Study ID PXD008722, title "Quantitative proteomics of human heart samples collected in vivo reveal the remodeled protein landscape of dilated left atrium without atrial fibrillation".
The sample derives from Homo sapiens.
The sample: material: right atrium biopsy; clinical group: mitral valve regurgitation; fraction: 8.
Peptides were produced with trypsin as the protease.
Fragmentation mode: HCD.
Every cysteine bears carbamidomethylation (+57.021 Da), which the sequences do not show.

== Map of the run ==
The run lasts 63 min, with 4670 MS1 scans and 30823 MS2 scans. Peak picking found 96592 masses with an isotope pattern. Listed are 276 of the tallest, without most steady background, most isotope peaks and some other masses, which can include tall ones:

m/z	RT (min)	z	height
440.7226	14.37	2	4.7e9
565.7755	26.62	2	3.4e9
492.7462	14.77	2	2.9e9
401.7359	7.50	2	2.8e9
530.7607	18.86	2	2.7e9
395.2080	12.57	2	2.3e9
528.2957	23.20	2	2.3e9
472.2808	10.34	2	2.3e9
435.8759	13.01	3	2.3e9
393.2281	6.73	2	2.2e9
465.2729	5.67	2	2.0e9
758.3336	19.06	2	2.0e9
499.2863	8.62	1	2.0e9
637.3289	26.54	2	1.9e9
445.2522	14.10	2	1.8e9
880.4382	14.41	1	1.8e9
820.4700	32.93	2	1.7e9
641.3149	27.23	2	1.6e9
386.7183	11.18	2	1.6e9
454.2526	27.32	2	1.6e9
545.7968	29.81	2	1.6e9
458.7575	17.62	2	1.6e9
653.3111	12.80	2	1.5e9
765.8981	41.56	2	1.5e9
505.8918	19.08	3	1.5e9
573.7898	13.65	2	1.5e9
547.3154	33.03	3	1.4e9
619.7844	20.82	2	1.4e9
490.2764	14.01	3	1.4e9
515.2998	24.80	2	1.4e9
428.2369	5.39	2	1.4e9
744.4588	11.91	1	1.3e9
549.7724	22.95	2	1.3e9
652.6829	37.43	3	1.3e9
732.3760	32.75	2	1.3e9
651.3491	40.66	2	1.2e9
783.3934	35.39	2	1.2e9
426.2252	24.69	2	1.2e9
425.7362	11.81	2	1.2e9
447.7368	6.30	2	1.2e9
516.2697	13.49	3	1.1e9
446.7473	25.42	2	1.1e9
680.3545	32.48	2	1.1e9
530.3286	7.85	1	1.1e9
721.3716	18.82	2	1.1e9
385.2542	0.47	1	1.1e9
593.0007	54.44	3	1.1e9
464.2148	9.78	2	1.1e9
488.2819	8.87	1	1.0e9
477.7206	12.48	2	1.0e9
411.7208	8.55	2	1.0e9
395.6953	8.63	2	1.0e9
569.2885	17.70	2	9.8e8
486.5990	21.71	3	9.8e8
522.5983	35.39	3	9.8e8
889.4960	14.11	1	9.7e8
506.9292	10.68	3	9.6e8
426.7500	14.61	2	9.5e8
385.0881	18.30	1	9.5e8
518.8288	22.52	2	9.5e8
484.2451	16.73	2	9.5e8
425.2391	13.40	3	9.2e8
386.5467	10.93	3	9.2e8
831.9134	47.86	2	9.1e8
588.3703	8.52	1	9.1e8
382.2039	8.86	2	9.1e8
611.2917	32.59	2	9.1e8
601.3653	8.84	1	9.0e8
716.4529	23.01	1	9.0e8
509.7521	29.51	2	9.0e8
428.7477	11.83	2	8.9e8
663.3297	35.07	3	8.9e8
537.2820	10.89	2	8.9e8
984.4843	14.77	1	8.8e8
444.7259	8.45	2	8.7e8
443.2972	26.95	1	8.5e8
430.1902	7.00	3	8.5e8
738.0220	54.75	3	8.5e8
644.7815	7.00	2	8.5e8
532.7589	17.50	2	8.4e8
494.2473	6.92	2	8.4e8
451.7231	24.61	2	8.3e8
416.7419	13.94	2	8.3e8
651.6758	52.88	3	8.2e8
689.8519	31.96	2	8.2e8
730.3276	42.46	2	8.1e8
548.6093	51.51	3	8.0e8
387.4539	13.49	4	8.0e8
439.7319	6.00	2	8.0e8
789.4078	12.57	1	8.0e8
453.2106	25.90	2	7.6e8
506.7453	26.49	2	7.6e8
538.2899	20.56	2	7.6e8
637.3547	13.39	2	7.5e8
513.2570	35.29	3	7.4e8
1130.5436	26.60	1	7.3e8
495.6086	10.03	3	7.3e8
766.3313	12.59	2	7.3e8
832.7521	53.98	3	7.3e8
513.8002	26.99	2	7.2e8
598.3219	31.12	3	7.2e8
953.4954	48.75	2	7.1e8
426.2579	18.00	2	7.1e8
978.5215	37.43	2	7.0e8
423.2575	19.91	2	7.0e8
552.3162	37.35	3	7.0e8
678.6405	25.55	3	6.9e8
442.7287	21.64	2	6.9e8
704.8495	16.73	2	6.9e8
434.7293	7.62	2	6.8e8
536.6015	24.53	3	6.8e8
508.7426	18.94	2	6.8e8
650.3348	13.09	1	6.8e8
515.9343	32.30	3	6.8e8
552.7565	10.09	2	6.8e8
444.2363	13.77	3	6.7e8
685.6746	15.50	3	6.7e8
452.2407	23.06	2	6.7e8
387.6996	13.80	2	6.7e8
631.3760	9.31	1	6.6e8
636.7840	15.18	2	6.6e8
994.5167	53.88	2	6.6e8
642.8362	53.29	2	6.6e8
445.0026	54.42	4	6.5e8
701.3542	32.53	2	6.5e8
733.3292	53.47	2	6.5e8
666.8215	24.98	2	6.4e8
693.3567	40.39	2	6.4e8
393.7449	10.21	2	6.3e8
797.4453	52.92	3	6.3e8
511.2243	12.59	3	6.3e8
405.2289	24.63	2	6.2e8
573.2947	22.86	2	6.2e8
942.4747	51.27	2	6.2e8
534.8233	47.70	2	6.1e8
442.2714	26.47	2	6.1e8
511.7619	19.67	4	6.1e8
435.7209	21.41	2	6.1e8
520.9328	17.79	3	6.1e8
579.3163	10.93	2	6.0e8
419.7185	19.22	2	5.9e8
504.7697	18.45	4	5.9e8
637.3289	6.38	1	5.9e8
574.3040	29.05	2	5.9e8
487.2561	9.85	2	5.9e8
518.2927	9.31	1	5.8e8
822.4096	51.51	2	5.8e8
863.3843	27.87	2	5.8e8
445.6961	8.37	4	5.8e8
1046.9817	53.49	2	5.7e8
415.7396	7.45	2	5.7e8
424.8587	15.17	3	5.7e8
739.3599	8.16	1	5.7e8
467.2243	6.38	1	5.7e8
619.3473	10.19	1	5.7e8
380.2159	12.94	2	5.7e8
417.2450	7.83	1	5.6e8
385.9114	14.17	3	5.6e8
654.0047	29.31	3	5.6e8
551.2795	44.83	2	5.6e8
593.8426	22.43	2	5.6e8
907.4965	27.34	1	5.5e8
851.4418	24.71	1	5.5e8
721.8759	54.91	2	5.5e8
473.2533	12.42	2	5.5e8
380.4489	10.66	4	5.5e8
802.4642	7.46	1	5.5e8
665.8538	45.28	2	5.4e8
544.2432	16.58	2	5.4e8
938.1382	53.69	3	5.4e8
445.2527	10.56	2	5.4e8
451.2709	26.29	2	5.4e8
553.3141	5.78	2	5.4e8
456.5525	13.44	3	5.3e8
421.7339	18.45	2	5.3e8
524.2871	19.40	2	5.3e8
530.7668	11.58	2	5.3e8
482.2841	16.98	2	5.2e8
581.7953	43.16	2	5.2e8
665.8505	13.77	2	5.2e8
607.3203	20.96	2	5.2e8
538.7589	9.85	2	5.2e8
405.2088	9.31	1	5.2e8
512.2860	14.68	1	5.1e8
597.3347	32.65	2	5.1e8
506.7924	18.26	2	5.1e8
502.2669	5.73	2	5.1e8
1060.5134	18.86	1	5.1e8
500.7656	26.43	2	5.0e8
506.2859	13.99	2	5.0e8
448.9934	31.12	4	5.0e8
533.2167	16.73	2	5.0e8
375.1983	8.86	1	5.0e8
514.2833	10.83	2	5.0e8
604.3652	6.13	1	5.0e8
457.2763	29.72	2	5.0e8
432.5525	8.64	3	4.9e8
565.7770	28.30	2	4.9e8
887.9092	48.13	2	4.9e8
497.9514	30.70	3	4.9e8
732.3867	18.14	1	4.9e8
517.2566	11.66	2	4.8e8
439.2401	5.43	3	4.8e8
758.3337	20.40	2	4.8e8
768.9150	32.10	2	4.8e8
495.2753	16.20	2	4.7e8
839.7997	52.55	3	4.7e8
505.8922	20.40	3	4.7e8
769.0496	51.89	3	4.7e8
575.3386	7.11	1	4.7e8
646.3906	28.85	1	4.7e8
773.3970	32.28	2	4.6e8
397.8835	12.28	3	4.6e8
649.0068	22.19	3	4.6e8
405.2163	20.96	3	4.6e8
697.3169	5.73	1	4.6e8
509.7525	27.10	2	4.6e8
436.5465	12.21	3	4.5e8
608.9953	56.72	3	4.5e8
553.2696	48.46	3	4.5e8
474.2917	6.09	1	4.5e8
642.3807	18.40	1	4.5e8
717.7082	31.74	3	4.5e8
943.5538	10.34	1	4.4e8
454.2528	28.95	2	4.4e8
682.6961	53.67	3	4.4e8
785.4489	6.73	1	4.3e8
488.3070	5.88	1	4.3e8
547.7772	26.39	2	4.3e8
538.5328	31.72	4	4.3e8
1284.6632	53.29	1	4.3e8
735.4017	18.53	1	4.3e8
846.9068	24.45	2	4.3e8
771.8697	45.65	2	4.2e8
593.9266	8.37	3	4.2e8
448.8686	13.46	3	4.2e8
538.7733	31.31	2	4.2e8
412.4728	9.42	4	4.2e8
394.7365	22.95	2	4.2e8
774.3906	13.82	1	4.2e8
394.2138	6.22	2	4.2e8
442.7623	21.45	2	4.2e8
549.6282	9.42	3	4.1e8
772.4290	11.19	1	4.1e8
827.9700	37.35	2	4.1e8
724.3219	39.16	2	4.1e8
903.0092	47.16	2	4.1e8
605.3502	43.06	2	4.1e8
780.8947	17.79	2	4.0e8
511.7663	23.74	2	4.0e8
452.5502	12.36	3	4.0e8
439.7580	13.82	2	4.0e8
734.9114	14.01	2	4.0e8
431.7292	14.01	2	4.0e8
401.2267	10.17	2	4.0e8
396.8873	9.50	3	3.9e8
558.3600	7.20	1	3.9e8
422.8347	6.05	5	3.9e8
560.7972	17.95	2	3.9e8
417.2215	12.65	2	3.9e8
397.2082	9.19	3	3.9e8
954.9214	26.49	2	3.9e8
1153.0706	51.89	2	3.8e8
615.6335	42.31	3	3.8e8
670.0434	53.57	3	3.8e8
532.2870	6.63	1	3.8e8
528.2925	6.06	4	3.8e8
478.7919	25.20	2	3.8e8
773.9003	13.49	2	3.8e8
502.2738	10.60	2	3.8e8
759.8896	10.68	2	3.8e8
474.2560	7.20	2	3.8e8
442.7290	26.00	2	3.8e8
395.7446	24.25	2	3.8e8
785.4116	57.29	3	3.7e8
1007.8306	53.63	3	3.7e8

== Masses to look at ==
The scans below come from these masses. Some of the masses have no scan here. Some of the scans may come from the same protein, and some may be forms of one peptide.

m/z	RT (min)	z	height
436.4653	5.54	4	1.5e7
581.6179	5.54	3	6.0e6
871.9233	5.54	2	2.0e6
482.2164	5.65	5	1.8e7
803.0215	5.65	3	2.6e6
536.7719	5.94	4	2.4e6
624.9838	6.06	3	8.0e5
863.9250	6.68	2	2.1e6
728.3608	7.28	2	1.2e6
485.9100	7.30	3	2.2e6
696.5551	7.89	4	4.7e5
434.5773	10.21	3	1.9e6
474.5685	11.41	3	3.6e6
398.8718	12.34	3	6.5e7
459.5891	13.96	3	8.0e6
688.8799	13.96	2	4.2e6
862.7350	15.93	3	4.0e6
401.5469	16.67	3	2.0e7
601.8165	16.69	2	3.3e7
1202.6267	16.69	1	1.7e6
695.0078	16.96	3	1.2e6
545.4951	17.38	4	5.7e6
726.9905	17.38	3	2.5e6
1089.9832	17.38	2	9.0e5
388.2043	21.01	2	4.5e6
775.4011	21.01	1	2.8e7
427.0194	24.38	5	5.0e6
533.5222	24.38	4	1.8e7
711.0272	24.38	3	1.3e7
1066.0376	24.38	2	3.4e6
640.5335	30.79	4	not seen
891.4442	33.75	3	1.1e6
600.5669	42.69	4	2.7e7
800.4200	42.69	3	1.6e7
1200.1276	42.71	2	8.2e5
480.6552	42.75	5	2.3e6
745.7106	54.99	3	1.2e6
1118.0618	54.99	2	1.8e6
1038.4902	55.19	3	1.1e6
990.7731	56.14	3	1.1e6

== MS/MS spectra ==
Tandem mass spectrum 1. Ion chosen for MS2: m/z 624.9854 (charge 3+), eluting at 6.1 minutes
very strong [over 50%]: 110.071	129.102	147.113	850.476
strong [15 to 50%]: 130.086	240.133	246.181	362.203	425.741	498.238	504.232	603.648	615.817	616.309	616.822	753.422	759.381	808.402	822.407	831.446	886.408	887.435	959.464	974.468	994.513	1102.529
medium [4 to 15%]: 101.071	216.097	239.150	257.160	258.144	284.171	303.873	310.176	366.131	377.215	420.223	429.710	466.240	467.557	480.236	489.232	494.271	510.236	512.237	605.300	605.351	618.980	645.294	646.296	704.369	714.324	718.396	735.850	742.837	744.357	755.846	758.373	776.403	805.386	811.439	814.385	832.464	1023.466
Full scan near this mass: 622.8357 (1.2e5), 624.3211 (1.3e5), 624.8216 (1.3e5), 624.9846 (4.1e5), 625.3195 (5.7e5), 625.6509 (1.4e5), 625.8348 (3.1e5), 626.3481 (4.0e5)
Likeliest peptide: GSIKEM(+15.99)SHHPP(+15.99)GHTVVK [medium, 70%]
From: Sarcoplasmic reticulum histidine-rich calcium-binding protein (HRC, P23327), if the peptide is right
Fragment ions: 110.07 [imm(H)], 129.10 [y1-H2O], 130.09 [y1-NH3], 147.11 [y1], 240.13 [b3-H2O], 246.18 [y2], 258.14 [b3], 377.22 [y7++], 425.74 [y8++], 494.27 [y9++], 512.24 [b9++], 603.65 [precursor-CH4SO+++], 605.30 [internal PP(+15.99)GHTV], 618.98 [precursor-H2O+++], 645.29 [b6-NH3], 714.32 [b13++], 744.36 [y13++], 753.42 [y7], 755.85 [b14-H2O++], 776.40 [y14-CH4SO++], 805.39 [b15-H2O++], 808.40 [y14++], 814.39 [b15++], 822.41 [b8-CH4SO], 832.46 [y8-H2O], 850.48 [y8], 886.41 [b8], 959.46 [b9-CH4SO], 1023.47 [b9]

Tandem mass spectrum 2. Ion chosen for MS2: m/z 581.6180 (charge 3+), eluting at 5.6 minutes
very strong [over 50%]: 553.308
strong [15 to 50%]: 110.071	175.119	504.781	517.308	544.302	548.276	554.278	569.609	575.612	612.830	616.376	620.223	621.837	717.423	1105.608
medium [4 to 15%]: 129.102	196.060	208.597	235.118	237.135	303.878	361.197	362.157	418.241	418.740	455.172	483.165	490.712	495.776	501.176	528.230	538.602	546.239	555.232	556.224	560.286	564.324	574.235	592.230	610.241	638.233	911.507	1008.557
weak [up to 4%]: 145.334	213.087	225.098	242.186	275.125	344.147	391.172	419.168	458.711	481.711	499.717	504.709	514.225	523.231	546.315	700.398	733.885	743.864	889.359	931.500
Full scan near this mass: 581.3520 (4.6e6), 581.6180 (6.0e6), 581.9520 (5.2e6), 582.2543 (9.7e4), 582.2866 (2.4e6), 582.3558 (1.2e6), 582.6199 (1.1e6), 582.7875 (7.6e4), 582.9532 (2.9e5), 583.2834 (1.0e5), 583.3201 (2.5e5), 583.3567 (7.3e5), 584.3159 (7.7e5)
Likeliest peptide: EM(+15.99)SHHPPGHTVVKDR [high, 99%]
From: Sarcoplasmic reticulum histidine-rich calcium-binding protein (HRC, P23327)
Fragment ions: 110.07 [imm(H)], 175.12 [y1], 213.09 [b2-CH4SO], 225.10 [internal SH], 235.12 [internal HP], 275.13 [internal HH], 344.15 [internal SHH-H2O], 362.16 [internal SHH], 418.24 [y3], 418.74 [y7-H2O++], 483.17 [b4-H2O], 495.78 [y9-H2O++], 501.18 [b4], 504.71 [b9-H2O++], 504.78 [y9++], 517.31 [y4], 538.60 [y14+++], 544.30 [y10-H2O++], 553.31 [y10++], 555.23 [b10-H2O++], 560.29 [precursor-CH4SO+++], 574.24 [b5-CH4SO], 575.61 [precursor-H2O+++], 610.24 [a5], 612.83 [y11-H2O++], 616.38 [y5], 620.22 [b5-H2O], 621.84 [y11++], 638.23 [b5], 700.40 [y6-NH3], 717.42 [y6], 733.89 [y13++], 889.36 [b8], 911.51 [y8], 1008.56 [y9], 1105.61 [y10]

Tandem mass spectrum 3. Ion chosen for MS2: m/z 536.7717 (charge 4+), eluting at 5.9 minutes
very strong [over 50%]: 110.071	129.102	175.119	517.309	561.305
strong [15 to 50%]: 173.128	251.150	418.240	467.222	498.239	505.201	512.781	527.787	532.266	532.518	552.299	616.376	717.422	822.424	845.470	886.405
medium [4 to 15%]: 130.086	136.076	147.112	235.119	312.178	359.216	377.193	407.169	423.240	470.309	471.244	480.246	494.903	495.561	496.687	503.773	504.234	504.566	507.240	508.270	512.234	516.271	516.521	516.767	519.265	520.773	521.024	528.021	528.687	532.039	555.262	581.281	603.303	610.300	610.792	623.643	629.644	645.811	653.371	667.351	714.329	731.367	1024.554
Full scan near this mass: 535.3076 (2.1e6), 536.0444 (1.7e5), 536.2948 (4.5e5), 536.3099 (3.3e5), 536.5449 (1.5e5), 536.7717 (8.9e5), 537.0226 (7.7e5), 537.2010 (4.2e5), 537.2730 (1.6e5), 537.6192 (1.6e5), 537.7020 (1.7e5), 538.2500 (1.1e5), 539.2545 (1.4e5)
Relative to scan 2, this peptide measures about 401.23 Da heavier. Recurring here: scan 2's y1, y3, y4, y5 and y6.
Likeliest peptide: GSIKEM(+15.99)SHHPP(+15.99)GHTVVKDR [medium, 70%]
From: Sarcoplasmic reticulum histidine-rich calcium-binding protein (HRC, P23327), if the peptide is right
Fragment ions: 110.07 [imm(H)], 175.12 [y1], 235.12 [internal HP], 359.22 [y6++], 418.24 [y3], 503.77 [y9-H2O++], 512.23 [b9++], 512.78 [y9++], 517.31 [y4], 520.77 [precursor-CH4SO++++], 521.02 [precursor-CH4SO++++ isotope], 532.27 [precursor-H2O++++], 532.52 [precursor-NH3++++], 552.30 [y10-H2O++], 561.31 [y10++], 616.38 [y5], 629.64 [y16+++], 667.35 [y17+++], 714.33 [b13++], 717.42 [y6], 886.41 [b8], 1024.55 [y9]

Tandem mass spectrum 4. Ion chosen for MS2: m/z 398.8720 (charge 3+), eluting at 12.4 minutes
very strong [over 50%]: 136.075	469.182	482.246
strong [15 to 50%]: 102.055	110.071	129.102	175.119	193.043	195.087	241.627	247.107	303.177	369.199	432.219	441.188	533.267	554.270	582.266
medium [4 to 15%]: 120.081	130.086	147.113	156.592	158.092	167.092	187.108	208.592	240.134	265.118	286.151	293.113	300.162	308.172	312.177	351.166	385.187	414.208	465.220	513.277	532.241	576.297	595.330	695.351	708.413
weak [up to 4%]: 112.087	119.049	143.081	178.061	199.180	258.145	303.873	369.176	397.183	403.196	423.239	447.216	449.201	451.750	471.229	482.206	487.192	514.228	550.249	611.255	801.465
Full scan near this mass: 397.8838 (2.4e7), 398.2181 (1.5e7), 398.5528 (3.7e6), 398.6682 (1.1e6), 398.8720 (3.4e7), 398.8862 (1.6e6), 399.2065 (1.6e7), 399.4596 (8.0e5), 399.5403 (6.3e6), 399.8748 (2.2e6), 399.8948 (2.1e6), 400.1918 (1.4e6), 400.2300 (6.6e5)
Likeliest peptide: EYGHLLP(+15.99)GHR [medium, 75%]
From: Sarcoplasmic reticulum histidine-rich calcium-binding protein (HRC, P23327), if the peptide is right
Fragment ions: 102.06 [a1], 110.07 [imm(H)], 112.09 [imm(R-NH3)], 136.08 [imm(Y)], 156.59 [y2++], 158.09 [y1-NH3], 167.09 [internal GH-CO], 175.12 [y1], 195.09 [internal GH], 241.63 [y4++], 265.12 [a2], 293.11 [b2], 308.17 [internal GHL], 312.18 [y2], 369.20 [y3], 423.24 [y7++], 451.75 [y8++], 465.22 [y4-NH3], 469.18 [b4-H2O], 482.25 [y4], 487.19 [b4], 582.27 [b5-H2O], 595.33 [y5], 695.35 [b6-H2O], 708.41 [y6]

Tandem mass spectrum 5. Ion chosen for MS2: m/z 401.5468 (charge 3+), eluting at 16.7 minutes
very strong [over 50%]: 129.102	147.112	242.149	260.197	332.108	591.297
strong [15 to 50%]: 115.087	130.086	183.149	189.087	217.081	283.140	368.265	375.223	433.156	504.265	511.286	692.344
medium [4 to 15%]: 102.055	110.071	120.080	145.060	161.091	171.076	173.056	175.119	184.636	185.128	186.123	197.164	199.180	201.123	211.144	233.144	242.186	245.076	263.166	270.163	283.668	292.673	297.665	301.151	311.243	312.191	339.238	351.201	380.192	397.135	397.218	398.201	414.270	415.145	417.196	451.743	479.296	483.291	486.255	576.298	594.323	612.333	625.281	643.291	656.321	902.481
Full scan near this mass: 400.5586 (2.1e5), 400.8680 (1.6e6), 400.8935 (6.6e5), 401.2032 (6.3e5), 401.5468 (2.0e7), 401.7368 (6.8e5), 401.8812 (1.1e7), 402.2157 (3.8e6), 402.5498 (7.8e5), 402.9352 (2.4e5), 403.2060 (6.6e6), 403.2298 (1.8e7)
Likeliest peptide: N(+0.98)GKPITSEDIK [high, 99%]
From: ATP-dependent 6-phosphofructokinase, muscle type (PFKM, P08237)
Fragment ions: 102.06 [imm(E)], 129.10 [y1-H2O], 130.09 [y1-NH3], 145.06 [a2], 147.11 [y1], 161.09 [internal TS-CO], 171.08 [internal TS-H2O], 173.06 [b2], 183.15 [internal PI-CO], 186.12 [internal GK], 189.09 [internal TS], 211.14 [internal PI], 217.08 [internal SE], 242.19 [y2-H2O], 245.08 [internal ED], 260.20 [y2], 283.14 [b3-H2O], 297.67 [b6-H2O++], 301.15 [b3], 312.19 [internal PIT], 332.11 [internal SED], 339.24 [internal KPI], 375.22 [y3], 380.19 [b4-H2O], 398.20 [b4], 433.16 [internal TSED], 451.74 [y8++], 483.29 [a5], 486.26 [y4-H2O], 504.27 [y4], 511.29 [b5], 591.30 [y5], 594.32 [b6-H2O], 612.33 [b6], 643.29 [internal PITSED], 692.34 [y6], 902.48 [y8]

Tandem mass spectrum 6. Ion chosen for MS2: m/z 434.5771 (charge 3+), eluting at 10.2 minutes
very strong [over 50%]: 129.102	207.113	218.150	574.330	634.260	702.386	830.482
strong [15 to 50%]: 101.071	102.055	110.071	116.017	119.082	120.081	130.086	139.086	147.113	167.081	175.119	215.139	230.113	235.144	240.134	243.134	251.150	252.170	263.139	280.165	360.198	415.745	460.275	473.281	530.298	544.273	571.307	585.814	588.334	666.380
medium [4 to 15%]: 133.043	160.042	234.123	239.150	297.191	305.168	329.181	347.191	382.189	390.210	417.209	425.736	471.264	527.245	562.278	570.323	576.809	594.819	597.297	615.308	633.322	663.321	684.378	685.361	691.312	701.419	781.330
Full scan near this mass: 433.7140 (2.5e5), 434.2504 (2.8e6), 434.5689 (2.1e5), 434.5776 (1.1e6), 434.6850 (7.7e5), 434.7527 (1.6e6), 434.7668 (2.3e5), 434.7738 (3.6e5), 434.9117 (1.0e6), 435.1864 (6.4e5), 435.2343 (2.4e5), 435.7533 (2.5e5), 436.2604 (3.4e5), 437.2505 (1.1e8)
Likeliest peptide: IETQKQTLNAR [high, 99%]
From: ELKS/Rab6-interacting/CAST family member 1 (ERC1, Q8IUD2) (or a close relative)
Fragment ions: 101.07 [imm(Q)], 102.06 [imm(E)], 175.12 [y1], 215.14 [a2], 243.13 [b2], 329.18 [internal TLN], 360.20 [y3], 415.75 [y7++], 471.26 [y8-NH3++], 473.28 [y4], 530.30 [y9++], 574.33 [y5], 585.81 [y10-H2O++], 594.82 [y10++], 684.38 [y6-H2O], 685.36 [y6-NH3], 702.39 [y6], 830.48 [y7]

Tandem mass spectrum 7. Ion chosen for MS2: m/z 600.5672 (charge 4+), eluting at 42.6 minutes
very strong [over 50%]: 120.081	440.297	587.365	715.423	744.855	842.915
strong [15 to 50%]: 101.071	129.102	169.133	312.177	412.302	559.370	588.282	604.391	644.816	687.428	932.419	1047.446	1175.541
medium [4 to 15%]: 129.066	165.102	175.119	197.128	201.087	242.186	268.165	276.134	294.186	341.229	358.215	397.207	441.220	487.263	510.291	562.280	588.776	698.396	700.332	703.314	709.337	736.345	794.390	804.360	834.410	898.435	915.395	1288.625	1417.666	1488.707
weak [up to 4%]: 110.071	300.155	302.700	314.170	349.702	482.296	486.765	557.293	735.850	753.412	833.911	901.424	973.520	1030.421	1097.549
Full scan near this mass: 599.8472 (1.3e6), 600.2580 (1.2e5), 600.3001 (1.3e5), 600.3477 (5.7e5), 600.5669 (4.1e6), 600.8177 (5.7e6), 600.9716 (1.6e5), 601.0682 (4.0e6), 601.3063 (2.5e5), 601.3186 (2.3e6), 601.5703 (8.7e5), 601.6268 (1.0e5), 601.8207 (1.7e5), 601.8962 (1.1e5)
Likeliest peptide: RALVFQPVAELKDQTDFEHR [high, 99%]
From: ATP-dependent 6-phosphofructokinase, muscle type (PFKM, P08237)
Fragment ions: 101.07 [imm(Q)], 110.07 [imm(H)], 120.08 [imm(F)], 169.13 [internal PV-CO], 175.12 [y1], 197.13 [internal PV], 201.09 [internal AE], 242.19 [internal LK], 268.17 [internal PVA], 276.13 [internal FQ], 294.19 [b5++], 300.16 [internal VAE], 312.18 [y2], 314.17 [internal AEL], 341.23 [b3], 349.70 [b6-NH3++], 358.22 [b6++], 397.21 [internal PVAE], 412.30 [a4], 440.30 [b4], 441.22 [y3], 510.29 [internal PVAEL], 559.37 [a5], 562.28 [y14+++], 587.37 [b5], 588.28 [y4], 644.82 [y10++], 687.43 [a6], 698.40 [b6-NH3], 700.33 [y11-H2O++], 703.31 [y5], 709.34 [y11++], 715.42 [b6], 735.85 [y12-H2O++], 736.35 [y12-NH3++], 744.86 [y12++], 794.39 [y13++], 804.36 [y6], 833.91 [y14-H2O++], 834.41 [y14-NH3++], 842.92 [y14++], 898.44 [y15-NH3++], 915.40 [y7-NH3], 932.42 [y7], 1030.42 [y8-NH3], 1047.45 [y8], 1175.54 [y9], 1288.63 [y10], 1417.67 [y11], 1488.71 [y12]

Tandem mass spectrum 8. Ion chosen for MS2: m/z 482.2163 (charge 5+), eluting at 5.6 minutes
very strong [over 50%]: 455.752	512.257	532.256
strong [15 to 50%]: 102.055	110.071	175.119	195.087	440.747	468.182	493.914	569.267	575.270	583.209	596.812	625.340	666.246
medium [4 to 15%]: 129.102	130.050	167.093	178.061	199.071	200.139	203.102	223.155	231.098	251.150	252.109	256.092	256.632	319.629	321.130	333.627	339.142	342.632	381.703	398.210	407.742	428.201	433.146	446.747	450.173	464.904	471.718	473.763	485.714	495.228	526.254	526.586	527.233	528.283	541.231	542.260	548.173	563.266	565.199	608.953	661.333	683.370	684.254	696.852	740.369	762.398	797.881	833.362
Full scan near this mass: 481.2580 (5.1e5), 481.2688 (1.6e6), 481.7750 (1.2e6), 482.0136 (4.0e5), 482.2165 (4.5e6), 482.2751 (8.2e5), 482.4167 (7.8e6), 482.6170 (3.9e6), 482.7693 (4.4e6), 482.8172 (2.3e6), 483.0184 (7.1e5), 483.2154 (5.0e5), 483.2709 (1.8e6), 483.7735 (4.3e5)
Likeliest peptide: GHGSEDTEDSAEHRHHLP(+15.99)SHR [low, 60%]; else GHGSEDTEDSAEHRHHLPSH(+15.99)R [very low, 15%]
Too few site-determining ions to place the modification firmly.
From: Sarcoplasmic reticulum histidine-rich calcium-binding protein (HRC, P23327), if the peptide is right
Fragment ions, assuming the first: 102.06 [imm(E)], 110.07 [imm(H)], 167.09 [a2], 175.12 [y1], 195.09 [b2], 203.10 [internal TE-CO], 223.16 [internal HL-CO], 231.10 [internal TE], 251.15 [internal HL], 252.11 [b3], 256.63 [y4++], 321.13 [b4-H2O], 333.63 [b7-H2O++], 339.14 [b4], 342.63 [b7++], 381.70 [y6++], 398.21 [y9+++], 450.17 [b5-H2O], 464.90 [y11+++], 468.18 [b5], 493.91 [y12+++], 495.23 [y4-NH3], 512.26 [y4], 528.28 [y8++], 532.26 [y13+++], 565.20 [b6-H2O], 575.27 [y14+++], 583.21 [b6], 596.81 [y9++], 608.95 [y15+++], 625.34 [y5], 661.33 [y10++], 666.25 [b7-H2O], 684.25 [b7], 696.85 [y11++], 740.37 [y12++], 762.40 [y6], 797.88 [y13++]

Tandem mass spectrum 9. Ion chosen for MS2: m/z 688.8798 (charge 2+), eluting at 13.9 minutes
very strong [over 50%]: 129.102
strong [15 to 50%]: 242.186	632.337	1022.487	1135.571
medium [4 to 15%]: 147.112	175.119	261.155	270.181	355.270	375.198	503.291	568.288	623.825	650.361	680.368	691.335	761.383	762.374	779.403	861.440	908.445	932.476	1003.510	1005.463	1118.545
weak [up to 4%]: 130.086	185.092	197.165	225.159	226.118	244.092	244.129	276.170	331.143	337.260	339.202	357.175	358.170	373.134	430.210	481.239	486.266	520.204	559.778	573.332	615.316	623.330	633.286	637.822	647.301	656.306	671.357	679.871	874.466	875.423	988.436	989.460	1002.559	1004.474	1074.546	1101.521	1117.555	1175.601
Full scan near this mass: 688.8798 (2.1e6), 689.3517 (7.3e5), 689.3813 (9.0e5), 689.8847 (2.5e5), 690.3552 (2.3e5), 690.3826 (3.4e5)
Likeliest peptide: IKINEEFKNNK [high, 99%]
From: Complex III assembly factor LYRM7 (LYRM7, Q5U5X0)
Fragment ions: 129.10 [y1-H2O], 130.09 [y1-NH3], 147.11 [y1], 225.16 [b2-NH3], 242.19 [b2], 244.09 [internal NE], 244.13 [y2-NH3], 261.16 [y2], 276.17 [internal FK], 337.26 [b3-H2O], 355.27 [b3], 357.18 [internal INE], 358.17 [y3-NH3], 373.13 [internal NEE], 375.20 [y3], 486.27 [y4-NH3], 503.29 [y4], 520.20 [internal NEEF], 559.78 [y9-NH3++], 568.29 [y9++], 623.33 [y10-H2O++], 623.83 [y10-NH3++], 632.34 [y10++], 650.36 [y5], 679.87 [precursor-H2O++], 680.37 [precursor-NH3++], 762.37 [y6-NH3], 779.40 [y6], 874.47 [b7], 908.45 [y7], 1002.56 [b8], 1004.47 [y8-H2O], 1005.46 [y8-NH3], 1022.49 [y8], 1117.56 [y9-H2O], 1118.55 [y9-NH3], 1135.57 [y9]

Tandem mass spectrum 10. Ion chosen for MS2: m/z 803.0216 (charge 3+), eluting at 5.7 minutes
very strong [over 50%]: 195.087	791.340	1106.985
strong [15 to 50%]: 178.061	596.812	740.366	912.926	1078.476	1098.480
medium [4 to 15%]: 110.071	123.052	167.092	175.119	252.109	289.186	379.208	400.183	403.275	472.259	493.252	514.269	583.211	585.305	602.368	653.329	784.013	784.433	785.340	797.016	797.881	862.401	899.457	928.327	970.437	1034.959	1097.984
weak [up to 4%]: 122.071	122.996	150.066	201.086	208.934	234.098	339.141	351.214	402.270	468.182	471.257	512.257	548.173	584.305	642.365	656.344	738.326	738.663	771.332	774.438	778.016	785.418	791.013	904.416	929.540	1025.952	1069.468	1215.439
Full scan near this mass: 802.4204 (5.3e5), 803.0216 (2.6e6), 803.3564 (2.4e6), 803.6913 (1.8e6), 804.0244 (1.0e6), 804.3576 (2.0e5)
Likeliest peptide: GHGSEDTEDSAEHRHHLP(+15.99)SHR [low, 60%]; else GHGSEDTEDSAEHRHHLPSH(+15.99)R [very low, 15%]
Too few site-determining ions to place the modification firmly.
From: Sarcoplasmic reticulum histidine-rich calcium-binding protein (HRC, P23327), if the peptide is right
Fragment ions, assuming the first: 110.07 [imm(H)], 167.09 [a2], 175.12 [y1], 195.09 [b2], 201.09 [internal AE], 234.10 [b3-H2O], 252.11 [b3], 339.14 [b4], 468.18 [b5], 512.26 [y4], 583.21 [b6], 596.81 [y9++], 738.33 [y19+++], 738.66 [y19+++ isotope], 740.37 [y12++], 784.01 [y20+++], 797.02 [precursor-H2O+++], 797.88 [y13++], 862.40 [y14++], 899.46 [y7], 904.42 [y15-NH3++], 912.93 [y15++], 928.33 [b9], 970.44 [y16++], 1025.95 [y17-H2O++], 1034.96 [y17++], 1069.47 [y18-H2O++], 1078.48 [y18++], 1097.98 [y19-H2O++], 1098.48 [y19-NH3++], 1106.99 [y19++], 1215.44 [b12]

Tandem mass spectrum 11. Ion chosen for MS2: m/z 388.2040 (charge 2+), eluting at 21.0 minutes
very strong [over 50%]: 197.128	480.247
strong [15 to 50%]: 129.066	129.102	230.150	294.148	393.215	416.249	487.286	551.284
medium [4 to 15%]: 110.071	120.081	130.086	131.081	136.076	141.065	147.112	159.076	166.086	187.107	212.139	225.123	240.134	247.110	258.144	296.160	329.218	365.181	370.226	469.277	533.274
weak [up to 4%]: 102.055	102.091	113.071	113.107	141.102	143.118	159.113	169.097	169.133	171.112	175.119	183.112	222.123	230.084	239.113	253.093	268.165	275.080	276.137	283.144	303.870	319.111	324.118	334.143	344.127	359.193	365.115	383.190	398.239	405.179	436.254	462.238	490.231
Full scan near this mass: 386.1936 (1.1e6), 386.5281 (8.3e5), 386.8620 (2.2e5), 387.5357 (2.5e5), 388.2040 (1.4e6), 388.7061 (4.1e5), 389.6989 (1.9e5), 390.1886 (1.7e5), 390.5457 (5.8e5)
Likeliest peptide: (-17.03)-QIASVM(+15.99)K [high, 99%]
From: Aspartate aminotransferase, cytoplasmic (GOT1, P17174)
Fragment ions: 129.10 [y1-H2O], 130.09 [y1-NH3], 131.08 [internal AS-CO], 141.07 [internal AS-H2O], 147.11 [y1], 159.08 [internal AS], 159.11 [internal SV-CO], 169.10 [internal SV-H2O], 187.11 [internal SV], 197.13 [a2], 225.12 [b2], 230.15 [y2-CH4SO], 240.13 [internal ASV-H2O], 247.11 [internal VM(+15.99)], 258.14 [internal ASV], 268.17 [a3], 276.14 [y2-H2O], 294.15 [y2], 296.16 [b3], 329.22 [y3-CH4SO], 334.14 [internal SVM(+15.99)], 365.18 [b4-H2O], 383.19 [b4], 393.22 [y3], 405.18 [internal ASVM(+15.99)], 416.25 [y4-CH4SO], 462.24 [y4-H2O], 480.25 [y4], 487.29 [y5-CH4SO], 533.27 [y5-H2O], 551.28 [y5]

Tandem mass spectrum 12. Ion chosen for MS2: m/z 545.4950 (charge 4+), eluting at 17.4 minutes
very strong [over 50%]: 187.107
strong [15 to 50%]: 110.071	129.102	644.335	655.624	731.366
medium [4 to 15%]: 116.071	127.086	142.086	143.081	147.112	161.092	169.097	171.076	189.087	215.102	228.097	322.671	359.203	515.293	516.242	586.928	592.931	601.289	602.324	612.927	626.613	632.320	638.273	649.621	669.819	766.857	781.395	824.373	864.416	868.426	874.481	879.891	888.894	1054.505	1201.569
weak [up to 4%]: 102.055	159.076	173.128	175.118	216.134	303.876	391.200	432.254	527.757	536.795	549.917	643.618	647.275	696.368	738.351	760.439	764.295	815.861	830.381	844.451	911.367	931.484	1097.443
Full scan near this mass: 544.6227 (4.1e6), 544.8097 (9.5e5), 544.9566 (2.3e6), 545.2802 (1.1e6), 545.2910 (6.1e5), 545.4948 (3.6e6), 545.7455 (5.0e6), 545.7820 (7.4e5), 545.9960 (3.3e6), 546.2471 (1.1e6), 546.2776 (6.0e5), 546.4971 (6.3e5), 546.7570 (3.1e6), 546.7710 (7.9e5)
Likeliest peptide: DVSTEN(+0.98)GHHFWSHPDREK [high, 99%]
From: Sarcoplasmic reticulum histidine-rich calcium-binding protein (HRC, P23327)
Fragment ions: 102.06 [imm(E)], 110.07 [imm(H)], 129.10 [y1-H2O], 147.11 [y1], 161.09 [internal ST-CO], 171.08 [internal ST-H2O], 187.11 [a2], 189.09 [internal ST], 215.10 [b2], 322.67 [y5++], 391.20 [y6++], 432.25 [y3], 527.76 [y8++], 549.92 [y13+++], 592.93 [y14+++], 601.29 [y9++], 626.61 [y15+++], 644.34 [y5], 655.62 [y16+++], 669.82 [y10++], 738.35 [y11++], 766.86 [y12++], 781.40 [y6], 815.86 [y13-NH3++], 824.37 [y13++], 868.43 [y7], 879.89 [y14-H2O++], 888.89 [y14++], 1054.51 [y8], 1201.57 [y9]

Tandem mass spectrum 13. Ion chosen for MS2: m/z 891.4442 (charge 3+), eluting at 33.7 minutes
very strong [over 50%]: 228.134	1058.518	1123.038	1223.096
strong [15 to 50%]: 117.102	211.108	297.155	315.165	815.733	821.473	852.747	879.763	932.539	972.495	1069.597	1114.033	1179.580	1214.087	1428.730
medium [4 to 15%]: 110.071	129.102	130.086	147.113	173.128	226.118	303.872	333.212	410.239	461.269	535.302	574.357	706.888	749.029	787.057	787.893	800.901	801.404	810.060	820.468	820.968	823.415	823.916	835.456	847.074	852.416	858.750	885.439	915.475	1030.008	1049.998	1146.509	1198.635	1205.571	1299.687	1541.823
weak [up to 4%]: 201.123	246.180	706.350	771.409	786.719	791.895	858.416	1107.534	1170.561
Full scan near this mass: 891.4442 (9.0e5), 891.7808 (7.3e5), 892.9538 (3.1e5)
Likeliest peptide: VQSIEGDNCKIETEHGTSILQSVK [high, 99%]
From: Protein FAM185A (FAM185A, Q8N0U4)
Fragment ions: 110.07 [imm(H)], 129.10 [y1-H2O], 130.09 [y1-NH3], 147.11 [y1], 173.13 [internal SI-CO], 201.12 [internal SI], 211.11 [b2-NH3], 228.13 [b2], 246.18 [y2], 297.16 [b3-H2O], 315.17 [b3], 333.21 [y3], 410.24 [b4-H2O], 461.27 [y4], 535.30 [y10++], 574.36 [y5], 706.35 [y13-NH3++], 771.41 [y14++], 786.72 [y21+++], 787.06 [y21+++ isotope], 815.73 [y22+++], 835.46 [y15++], 858.42 [y23+++], 858.75 [y23+++ isotope], 885.44 [precursor-H2O+++], 915.48 [y16++], 932.54 [y9], 972.50 [y17++], 1030.01 [y18++], 1058.52 [y19++], 1069.60 [y10], 1114.03 [y20-H2O++], 1123.04 [y20++], 1170.56 [b21++], 1179.58 [y21++], 1198.64 [y11], 1223.10 [y22++], 1299.69 [y12], 1428.73 [y13], 1541.82 [y14]

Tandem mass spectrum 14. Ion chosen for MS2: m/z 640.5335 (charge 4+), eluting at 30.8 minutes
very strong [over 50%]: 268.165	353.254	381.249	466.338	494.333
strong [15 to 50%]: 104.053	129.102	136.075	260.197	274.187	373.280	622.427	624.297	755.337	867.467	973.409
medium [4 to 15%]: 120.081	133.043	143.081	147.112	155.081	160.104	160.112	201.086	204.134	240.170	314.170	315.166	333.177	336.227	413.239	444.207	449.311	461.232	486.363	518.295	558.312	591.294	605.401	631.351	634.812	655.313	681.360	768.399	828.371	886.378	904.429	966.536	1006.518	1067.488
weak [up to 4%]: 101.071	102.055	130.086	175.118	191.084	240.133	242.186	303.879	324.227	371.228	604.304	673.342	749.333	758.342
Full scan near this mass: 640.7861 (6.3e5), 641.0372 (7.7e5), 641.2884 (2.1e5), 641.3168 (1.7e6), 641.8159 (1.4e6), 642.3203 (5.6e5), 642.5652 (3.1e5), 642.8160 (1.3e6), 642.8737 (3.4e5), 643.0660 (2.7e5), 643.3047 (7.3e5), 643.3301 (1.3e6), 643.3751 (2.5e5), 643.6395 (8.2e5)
Likeliest peptide: KELFYKADGESCSASMMYQEGK [high, 99%]
From: Antithrombin-III (SERPINC1, P01008)
Fragment ions: 101.07 [imm(Q)], 102.06 [imm(E)], 104.05 [imm(M)], 120.08 [imm(F)], 129.10 [y1-H2O], 130.09 [y1-NH3], 133.04 [imm(C(cam))], 136.08 [imm(Y)], 147.11 [y1], 204.13 [y2], 240.13 [b2-H2O], 315.17 [y3-H2O], 333.18 [y3], 371.23 [b3], 444.21 [y4-NH3], 461.23 [y4], 518.30 [b4], 591.29 [b10++], 624.30 [y5], 634.81 [b11++], 681.36 [b5], 749.33 [b13-H2O++], 755.34 [y6], 758.34 [b13++], 828.37 [b15-H2O++], 886.38 [y7], 973.41 [y8]

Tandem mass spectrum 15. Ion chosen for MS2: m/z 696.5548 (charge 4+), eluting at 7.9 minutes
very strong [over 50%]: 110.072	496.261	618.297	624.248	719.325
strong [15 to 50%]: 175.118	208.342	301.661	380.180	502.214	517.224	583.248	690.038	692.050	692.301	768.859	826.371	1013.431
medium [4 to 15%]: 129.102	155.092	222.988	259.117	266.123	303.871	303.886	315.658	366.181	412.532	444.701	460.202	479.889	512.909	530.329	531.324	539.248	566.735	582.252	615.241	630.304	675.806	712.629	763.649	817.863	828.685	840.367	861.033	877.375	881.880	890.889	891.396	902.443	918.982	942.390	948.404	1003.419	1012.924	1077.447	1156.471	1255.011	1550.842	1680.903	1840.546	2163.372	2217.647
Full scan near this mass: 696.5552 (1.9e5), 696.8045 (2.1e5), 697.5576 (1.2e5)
Likeliest peptide: HQGHGIEEDEDVSDGHHHRDPSHR [high, 99%]
From: Sarcoplasmic reticulum histidine-rich calcium-binding protein (HRC, P23327)
Fragment ions: 110.07 [imm(H)], 175.12 [y1], 259.12 [b5++], 266.12 [b2], 315.66 [b6++], 380.18 [b7++], 412.53 [y10+++], 444.70 [b8++], 460.20 [b4], 479.89 [y12+++], 496.26 [y4], 502.21 [b9++], 512.91 [y13+++], 517.22 [b5], 566.74 [b10++], 615.24 [b11-H2O++], 618.30 [y10++], 624.25 [b11++], 630.30 [b6], 675.81 [y11++], 692.05 [precursor-H2O++++], 692.30 [precursor-NH3++++], 719.33 [y12++], 768.86 [y13++], 817.86 [y14-NH3++], 826.37 [y14++], 881.88 [y15-H2O++], 890.89 [y15++], 891.40 [y15++ isotope], 948.40 [y16++], 1003.42 [b9], 1012.92 [y17++], 1013.43 [y17++ isotope], 1077.45 [y18++]

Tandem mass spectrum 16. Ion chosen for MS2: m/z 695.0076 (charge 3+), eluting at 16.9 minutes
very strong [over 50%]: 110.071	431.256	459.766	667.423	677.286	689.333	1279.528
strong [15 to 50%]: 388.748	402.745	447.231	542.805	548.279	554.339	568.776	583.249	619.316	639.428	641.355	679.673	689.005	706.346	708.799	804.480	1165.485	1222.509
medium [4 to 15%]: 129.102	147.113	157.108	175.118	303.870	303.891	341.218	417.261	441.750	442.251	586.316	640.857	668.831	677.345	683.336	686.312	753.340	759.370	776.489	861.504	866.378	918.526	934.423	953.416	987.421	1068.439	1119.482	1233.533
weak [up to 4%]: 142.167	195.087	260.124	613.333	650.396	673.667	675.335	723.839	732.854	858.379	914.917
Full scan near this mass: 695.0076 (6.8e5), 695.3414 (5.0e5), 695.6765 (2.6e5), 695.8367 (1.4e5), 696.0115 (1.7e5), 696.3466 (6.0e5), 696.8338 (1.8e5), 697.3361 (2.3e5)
Likeliest peptide: RVLGQLHGGPS(+27.99)SCSATGTNR [fairly high, 85%]
From: Protease 1 (P15636, Achromobacter lyticus), a common contaminant
Fragment ions: 110.07 [imm(H)], 157.11 [y1-H2O], 175.12 [y1], 195.09 [internal HG], 260.12 [internal SAT], 402.75 [b7++], 431.26 [b8++], 447.23 [y4], 459.77 [b9++], 548.28 [y5], 554.34 [b5], 583.25 [y11++], 619.32 [y6], 639.43 [a6], 650.40 [b6-NH3], 667.42 [b6], 689.01 [precursor-H2O+++], 689.33 [b13++], 706.35 [y7], 708.80 [y14++], 732.85 [b14++], 759.37 [b15-H2O++], 776.49 [a7], 804.48 [b7], 861.50 [b8], 866.38 [y8], 918.53 [b9], 953.42 [y9], 1068.44 [y10], 1165.49 [y11], 1222.51 [y12], 1279.53 [y13]

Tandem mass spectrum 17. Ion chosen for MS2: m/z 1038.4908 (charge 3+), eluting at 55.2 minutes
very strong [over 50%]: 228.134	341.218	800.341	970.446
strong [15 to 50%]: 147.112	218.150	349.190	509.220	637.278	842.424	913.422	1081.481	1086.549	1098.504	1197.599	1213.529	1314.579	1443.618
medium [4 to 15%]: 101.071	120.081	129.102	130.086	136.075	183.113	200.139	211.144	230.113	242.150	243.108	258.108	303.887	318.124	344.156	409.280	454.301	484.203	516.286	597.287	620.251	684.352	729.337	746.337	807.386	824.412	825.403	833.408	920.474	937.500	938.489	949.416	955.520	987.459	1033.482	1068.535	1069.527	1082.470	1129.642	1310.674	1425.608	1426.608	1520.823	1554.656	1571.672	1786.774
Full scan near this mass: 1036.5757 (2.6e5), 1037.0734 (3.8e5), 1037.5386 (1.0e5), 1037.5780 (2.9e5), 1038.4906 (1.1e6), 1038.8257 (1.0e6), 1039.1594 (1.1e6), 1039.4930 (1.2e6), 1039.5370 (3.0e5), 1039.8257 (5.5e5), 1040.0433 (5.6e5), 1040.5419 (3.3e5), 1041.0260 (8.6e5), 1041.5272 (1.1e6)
Likeliest peptide: LNLLDDGTLMIQNTQETDQGIYQCMAK [high, 99%]
From: Peroxidasin homolog (PXDN, Q92626)
Fragment ions: 101.07 [imm(Q)], 129.10 [y1-H2O], 130.09 [y1-NH3], 136.08 [imm(Y)], 147.11 [y1], 200.14 [a2], 218.15 [y2], 228.13 [b2], 230.11 [internal TQ], 242.15 [internal IQ], 243.11 [internal QN], 258.11 [internal QE], 341.22 [b3], 344.16 [internal QNT], 349.19 [y3], 454.30 [b4], 509.22 [y4], 620.25 [y5-NH3], 637.28 [y5], 684.35 [b6], 800.34 [y6], 824.41 [b8-H2O], 825.40 [b8-NH3], 842.42 [b8], 913.42 [y7], 937.50 [b9-H2O], 938.49 [b9-NH3], 970.45 [y8], 1068.54 [b10-H2O], 1069.53 [b10-NH3], 1081.48 [y9-NH3], 1086.55 [b10], 1098.50 [y9], 1213.53 [y10], 1310.67 [b12-NH3], 1314.58 [y11], 1425.61 [y12-H2O], 1426.61 [y12-H2O isotope], 1443.62 [y12], 1554.66 [y13-NH3], 1571.67 [y13], 1786.77 [y15]

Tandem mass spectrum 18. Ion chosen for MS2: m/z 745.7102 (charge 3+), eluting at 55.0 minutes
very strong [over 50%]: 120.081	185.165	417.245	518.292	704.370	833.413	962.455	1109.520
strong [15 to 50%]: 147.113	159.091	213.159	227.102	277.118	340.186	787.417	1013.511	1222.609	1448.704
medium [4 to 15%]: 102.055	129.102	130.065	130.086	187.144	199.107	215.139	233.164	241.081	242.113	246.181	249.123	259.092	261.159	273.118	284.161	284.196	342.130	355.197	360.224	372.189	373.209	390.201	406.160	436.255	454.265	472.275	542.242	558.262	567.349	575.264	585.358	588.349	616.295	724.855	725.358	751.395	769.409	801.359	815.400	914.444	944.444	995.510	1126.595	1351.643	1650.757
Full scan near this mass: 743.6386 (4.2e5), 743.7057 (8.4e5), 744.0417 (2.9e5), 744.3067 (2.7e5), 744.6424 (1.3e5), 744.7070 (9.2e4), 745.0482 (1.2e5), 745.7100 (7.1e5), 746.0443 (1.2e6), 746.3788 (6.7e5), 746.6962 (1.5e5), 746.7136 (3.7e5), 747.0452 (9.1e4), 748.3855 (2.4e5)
Likeliest peptide: IVASTLSN(+0.98)PELFEEWTGNVK [high, 98%]
From: Aspartate aminotransferase, cytoplasmic (GOT1, P17174)
Fragment ions: 102.06 [imm(E)], 120.08 [imm(F)], 129.10 [y1-H2O], 130.09 [y1-NH3], 147.11 [y1], 159.09 [imm(W)], 185.17 [a2], 187.14 [internal TL-CO], 199.11 [internal PE-CO], 213.16 [b2], 215.14 [internal TL], 227.10 [internal PE], 233.16 [internal LF-CO], 241.08 [internal EE-H2O], 246.18 [y2], 249.12 [internal FE-CO], 259.09 [internal EE], 261.16 [internal LF], 273.12 [internal TGN], 277.12 [internal FE], 284.20 [b3], 340.19 [internal PEL], 342.13 [internal N(+0.98)PE], 360.22 [y3], 372.19 [internal TGNV], 373.21 [internal ASTL], 390.20 [internal ELF], 406.16 [internal FEE], 417.25 [y4], 454.27 [b5-H2O], 472.28 [b5], 518.29 [y5], 567.35 [b6-H2O], 585.36 [b6], 616.30 [internal PELFE], 704.37 [y6], 724.86 [y12++], 725.36 [y12++ isotope], 769.41 [b8-H2O], 787.42 [b8], 815.40 [y7-H2O], 833.41 [y7], 944.44 [y8-H2O], 962.46 [y8], 995.51 [b10-H2O], 1013.51 [b10], 1109.52 [y9], 1126.60 [b11], 1222.61 [y10], 1351.64 [y11], 1448.70 [y12], 1650.76 [y14]

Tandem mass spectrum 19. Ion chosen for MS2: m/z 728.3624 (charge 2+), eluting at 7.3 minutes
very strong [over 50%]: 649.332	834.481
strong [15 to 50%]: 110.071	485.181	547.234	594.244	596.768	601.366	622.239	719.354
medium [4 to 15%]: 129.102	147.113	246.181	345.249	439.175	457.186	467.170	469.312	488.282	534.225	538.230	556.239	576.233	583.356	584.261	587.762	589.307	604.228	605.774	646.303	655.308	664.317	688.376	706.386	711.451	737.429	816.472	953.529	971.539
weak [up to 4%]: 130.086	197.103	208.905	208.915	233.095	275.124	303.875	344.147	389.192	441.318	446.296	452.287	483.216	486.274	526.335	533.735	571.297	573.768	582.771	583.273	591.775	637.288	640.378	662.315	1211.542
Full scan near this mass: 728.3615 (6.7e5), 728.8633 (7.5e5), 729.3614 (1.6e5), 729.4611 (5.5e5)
Likeliest peptide: EMSHHPPGHTVVK [high, 99%]
From: Sarcoplasmic reticulum histidine-rich calcium-binding protein (HRC, P23327)
Fragment ions: 110.07 [imm(H)], 129.10 [y1-H2O], 130.09 [y1-NH3], 147.11 [y1], 233.10 [a2], 246.18 [y2], 275.12 [internal HH], 345.25 [y3], 389.19 [internal HPPG], 446.30 [y4], 457.19 [a4], 467.17 [b4-H2O], 485.18 [b4], 486.27 [y9++], 547.23 [b10-H2O++], 556.24 [b10++], 583.36 [y5], 589.31 [internal PPGHTV], 594.24 [a5], 596.77 [b11-H2O++], 604.23 [b5-H2O], 605.77 [b11++], 622.24 [b5], 640.38 [y6], 646.30 [b12-H2O++], 655.31 [b12++], 719.35 [precursor-H2O++], 737.43 [y7], 816.47 [y8-H2O], 834.48 [y8], 953.53 [y9-H2O], 971.54 [y9]

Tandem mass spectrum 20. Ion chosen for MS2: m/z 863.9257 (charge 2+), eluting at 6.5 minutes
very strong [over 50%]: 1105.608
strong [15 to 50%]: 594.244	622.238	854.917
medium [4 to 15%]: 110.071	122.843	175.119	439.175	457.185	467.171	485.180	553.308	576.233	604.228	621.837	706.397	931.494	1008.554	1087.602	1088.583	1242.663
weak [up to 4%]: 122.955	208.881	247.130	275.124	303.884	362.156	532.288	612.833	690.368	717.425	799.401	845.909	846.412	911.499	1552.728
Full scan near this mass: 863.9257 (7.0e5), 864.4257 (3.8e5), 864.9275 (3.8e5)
Relative to scan 2, the neutral mass is about 16.00 Da lighter. Recurring here: that scan's y1, y6, y8, y9, y10, y10++ and y11++. Moved by the same mass: scan 2's b4 to 485.18, b5 to 622.24.
Likeliest peptide: EMSHHPPGHTVVKDR [high, 99%]
From: Sarcoplasmic reticulum histidine-rich calcium-binding protein (HRC, P23327)
Fragment ions: 110.07 [imm(H)], 175.12 [y1], 247.13 [internal HH-CO], 275.12 [internal HH], 362.16 [internal SHH], 457.19 [a4], 467.17 [b4-H2O], 485.18 [b4], 553.31 [y10++], 594.24 [a5], 604.23 [b5-H2O], 612.83 [y11-H2O++], 621.84 [y11++], 622.24 [b5], 690.37 [y12++], 717.43 [y6], 799.40 [y14++], 854.92 [precursor-H2O++], 911.50 [y8], 1008.55 [y9], 1087.60 [y10-H2O], 1088.58 [y10-NH3], 1105.61 [y10], 1242.66 [y11], 1552.73 [b14]

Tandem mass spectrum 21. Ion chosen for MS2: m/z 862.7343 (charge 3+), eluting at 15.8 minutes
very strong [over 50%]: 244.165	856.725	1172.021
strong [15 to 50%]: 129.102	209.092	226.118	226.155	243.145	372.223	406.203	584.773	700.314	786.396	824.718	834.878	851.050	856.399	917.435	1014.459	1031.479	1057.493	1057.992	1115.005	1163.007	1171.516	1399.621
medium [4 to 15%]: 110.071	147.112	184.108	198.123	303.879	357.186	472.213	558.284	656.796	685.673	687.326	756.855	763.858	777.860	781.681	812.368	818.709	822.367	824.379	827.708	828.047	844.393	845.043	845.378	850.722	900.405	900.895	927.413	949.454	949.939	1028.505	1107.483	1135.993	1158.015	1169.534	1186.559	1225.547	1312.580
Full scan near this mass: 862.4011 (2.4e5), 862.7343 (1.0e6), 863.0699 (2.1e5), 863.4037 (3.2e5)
Likeliest peptide: none found

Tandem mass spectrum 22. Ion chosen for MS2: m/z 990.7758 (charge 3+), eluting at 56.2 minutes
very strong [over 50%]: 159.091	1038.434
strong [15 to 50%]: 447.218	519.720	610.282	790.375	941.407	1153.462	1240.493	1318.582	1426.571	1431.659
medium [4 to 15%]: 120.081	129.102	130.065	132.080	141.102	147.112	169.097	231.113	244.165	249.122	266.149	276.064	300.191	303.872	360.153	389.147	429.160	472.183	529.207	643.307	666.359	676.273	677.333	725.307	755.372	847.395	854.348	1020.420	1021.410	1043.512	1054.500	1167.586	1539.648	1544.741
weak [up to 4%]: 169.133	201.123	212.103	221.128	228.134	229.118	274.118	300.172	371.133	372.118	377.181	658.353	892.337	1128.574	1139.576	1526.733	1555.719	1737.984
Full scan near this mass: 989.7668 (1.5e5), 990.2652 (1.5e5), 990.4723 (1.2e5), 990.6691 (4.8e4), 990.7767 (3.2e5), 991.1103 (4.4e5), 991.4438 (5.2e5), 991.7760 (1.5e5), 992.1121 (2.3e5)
Likeliest peptide: FTEPPAFGPVCDLLWSDPSEDYGNEK [high, 99%]
From: Serine/threonine-protein phosphatase 2B catalytic subunit gamma isoform (PPP3CC, P48454)
Fragment ions: 120.08 [imm(F)], 129.10 [y1-H2O], 141.10 [internal PA-CO], 147.11 [y1], 159.09 [imm(W)], 169.10 [internal PA], 201.12 [internal DL-CO], 221.13 [a2], 229.12 [internal DL], 231.11 [b2-H2O], 249.12 [b2], 266.15 [internal PPA], 274.12 [internal WS], 276.06 [internal CD], 300.17 [internal LW], 360.15 [b3-H2O], 389.15 [internal CDL], 429.16 [internal DPSE], 447.22 [y4], 472.18 [internal PVCD], 519.72 [y9++], 610.28 [y5], 643.31 [b6], 725.31 [y6], 790.38 [b7], 847.40 [b8], 854.35 [y7], 1020.42 [y9-H2O], 1021.41 [y9-NH3], 1038.43 [y9], 1043.51 [b10], 1153.46 [y10], 1240.49 [y11], 1318.58 [b12], 1426.57 [y12], 1431.66 [b13], 1526.73 [b14-H2O], 1539.65 [y13], 1544.74 [b14]

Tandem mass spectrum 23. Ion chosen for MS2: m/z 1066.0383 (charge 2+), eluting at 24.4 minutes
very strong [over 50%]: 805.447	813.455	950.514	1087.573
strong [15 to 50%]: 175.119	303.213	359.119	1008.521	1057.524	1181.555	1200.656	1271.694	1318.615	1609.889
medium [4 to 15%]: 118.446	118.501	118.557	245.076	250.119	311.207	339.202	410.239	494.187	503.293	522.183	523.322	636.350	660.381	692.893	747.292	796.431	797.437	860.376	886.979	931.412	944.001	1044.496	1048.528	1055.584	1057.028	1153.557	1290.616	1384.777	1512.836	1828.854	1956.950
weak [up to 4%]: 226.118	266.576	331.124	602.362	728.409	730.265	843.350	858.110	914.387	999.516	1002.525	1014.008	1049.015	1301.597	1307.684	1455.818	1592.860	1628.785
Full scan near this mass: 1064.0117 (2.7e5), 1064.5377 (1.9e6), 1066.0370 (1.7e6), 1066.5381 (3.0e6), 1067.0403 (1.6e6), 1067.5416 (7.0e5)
Likeliest peptide: DQ(+0.98)NYPGAIAIHHPNVAEKR [high, 99%]
From: Protease 1 (P15636, Achromobacter lyticus), a common contaminant
Fragment ions: 175.12 [y1], 226.12 [internal PGA], 245.08 [b2], 303.21 [y2], 331.12 [a3], 339.20 [internal PGAI], 359.12 [b3], 410.24 [internal PGAIA], 494.19 [a4], 503.29 [y4], 522.18 [b4], 523.32 [internal PGAIAI], 602.36 [y5], 636.35 [y11++], 692.89 [y12++], 728.41 [y13++], 730.27 [b7-NH3], 747.29 [b7], 796.43 [y7-NH3], 805.45 [y15++], 813.46 [y7], 843.35 [b8-NH3], 860.38 [b8], 886.98 [y16++], 914.39 [b9-NH3], 931.41 [b9], 944.00 [y17++], 950.51 [y8], 999.52 [y18-H2O++], 1008.52 [y18++], 1044.50 [b10], 1057.03 [precursor-H2O++], 1057.52 [precursor-NH3++], 1087.57 [y9], 1153.56 [a11], 1181.56 [b11], 1200.66 [y10], 1271.69 [y11], 1290.62 [a12], 1301.60 [b12-NH3], 1318.62 [b12], 1384.78 [y12], 1455.82 [y13], 1512.84 [y14], 1592.86 [y15-NH3], 1609.89 [y15], 1628.79 [b15], 1828.85 [b17], 1956.95 [b18]

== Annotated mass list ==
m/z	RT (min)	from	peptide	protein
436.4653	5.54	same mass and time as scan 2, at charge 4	EM(+15.99)SHHPPGHTVVKDR	HRC
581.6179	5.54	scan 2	EM(+15.99)SHHPPGHTVVKDR	HRC
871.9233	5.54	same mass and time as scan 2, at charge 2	EM(+15.99)SHHPPGHTVVKDR	HRC
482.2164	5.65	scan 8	GHGSEDTEDSAEHRHHLP(+15.99)SHR (uncertain)	HRC, if the peptide is right
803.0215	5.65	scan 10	GHGSEDTEDSAEHRHHLP(+15.99)SHR (uncertain)	HRC, if the peptide is right
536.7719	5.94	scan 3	GSIKEM(+15.99)SHHPP(+15.99)GHTVVKDR (uncertain)	HRC, if the peptide is right
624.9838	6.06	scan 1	GSIKEM(+15.99)SHHPP(+15.99)GHTVVK (uncertain)	HRC, if the peptide is right
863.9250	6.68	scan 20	EMSHHPPGHTVVKDR	HRC
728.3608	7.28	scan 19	EMSHHPPGHTVVK	HRC
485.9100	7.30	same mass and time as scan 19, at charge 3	EMSHHPPGHTVVK	HRC
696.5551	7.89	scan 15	HQGHGIEEDEDVSDGHHHRDPSHR	HRC
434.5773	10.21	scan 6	IETQKQTLNAR	ERC1 (or a close relative)
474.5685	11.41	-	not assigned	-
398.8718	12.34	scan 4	EYGHLLP(+15.99)GHR (uncertain)	HRC, if the peptide is right
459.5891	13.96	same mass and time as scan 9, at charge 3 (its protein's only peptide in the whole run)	IKINEEFKNNK	LYRM7 (rests on one peptide)
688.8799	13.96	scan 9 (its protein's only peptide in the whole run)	IKINEEFKNNK	LYRM7 (rests on one peptide)
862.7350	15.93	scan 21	not assigned	-
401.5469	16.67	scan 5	N(+0.98)GKPITSEDIK	PFKM
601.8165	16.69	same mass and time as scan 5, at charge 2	N(+0.98)GKPITSEDIK	PFKM
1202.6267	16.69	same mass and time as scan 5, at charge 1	N(+0.98)GKPITSEDIK	PFKM
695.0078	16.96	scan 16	RVLGQLHGGPS(+27.99)SCSATGTNR	Protease 1 (P15636) of Achromobacter lyticus, a contaminant
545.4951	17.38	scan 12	DVSTEN(+0.98)GHHFWSHPDREK	HRC
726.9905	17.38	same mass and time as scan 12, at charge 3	DVSTEN(+0.98)GHHFWSHPDREK	HRC
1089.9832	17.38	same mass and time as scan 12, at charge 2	DVSTEN(+0.98)GHHFWSHPDREK	HRC
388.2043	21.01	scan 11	(-17.03)-QIASVM(+15.99)K	GOT1
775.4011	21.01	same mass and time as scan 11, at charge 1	(-17.03)-QIASVM(+15.99)K	GOT1
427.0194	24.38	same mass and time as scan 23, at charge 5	DQ(+0.98)NYPGAIAIHHPNVAEKR	Protease 1 (P15636) of Achromobacter lyticus, a contaminant
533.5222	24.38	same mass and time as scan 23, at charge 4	DQ(+0.98)NYPGAIAIHHPNVAEKR	Protease 1 (P15636) of Achromobacter lyticus, a contaminant
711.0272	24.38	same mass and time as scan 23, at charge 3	DQ(+0.98)NYPGAIAIHHPNVAEKR	Protease 1 (P15636) of Achromobacter lyticus, a contaminant
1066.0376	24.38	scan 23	DQ(+0.98)NYPGAIAIHHPNVAEKR	Protease 1 (P15636) of Achromobacter lyticus, a contaminant
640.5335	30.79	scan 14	KELFYKADGESCSASMMYQEGK	SERPINC1
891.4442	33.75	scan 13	VQSIEGDNCKIETEHGTSILQSVK	FAM185A
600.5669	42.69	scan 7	RALVFQPVAELKDQTDFEHR	PFKM
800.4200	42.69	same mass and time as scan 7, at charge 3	RALVFQPVAELKDQTDFEHR	PFKM
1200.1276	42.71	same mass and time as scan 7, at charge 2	RALVFQPVAELKDQTDFEHR	PFKM
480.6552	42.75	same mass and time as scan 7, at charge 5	RALVFQPVAELKDQTDFEHR	PFKM
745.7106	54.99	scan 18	IVASTLSN(+0.98)PELFEEWTGNVK	GOT1
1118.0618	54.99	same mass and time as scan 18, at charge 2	IVASTLSN(+0.98)PELFEEWTGNVK	GOT1
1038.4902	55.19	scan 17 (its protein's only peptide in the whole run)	LNLLDDGTLMIQNTQETDQGIYQCMAK	PXDN (rests on one peptide)
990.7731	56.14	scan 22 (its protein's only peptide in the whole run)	FTEPPAFGPVCDLLWSDPSEDYGNEK	PPP3CC (rests on one peptide)

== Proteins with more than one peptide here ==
- Scans 2, 12, 15, 19 and 20: 4 peptides of Sarcoplasmic reticulum histidine-rich calcium-binding protein (HRC, P23327). These scans cover residues 73-90, 273-296 and 460-474 of its 699 residues. Scans 1, 3, 4, 8 and 10 may belong here too.
- Scans 5 and 7: 2 peptides of ATP-dependent 6-phosphofructokinase, muscle type (PFKM, P08237). These scans cover residues 270-280 and 716-735 of its 780 residues.
- Scans 11 and 18: 2 peptides of Aspartate aminotransferase, cytoplasmic (GOT1, P17174). These scans cover residues 208-214 and 306-325 of its 413 residues.
- Scans 16 and 23: 2 peptides of Protease 1 (P15636, Achromobacter lyticus), a common contaminant. These scans cover residues 343-361 and 409-428 of its 653 residues.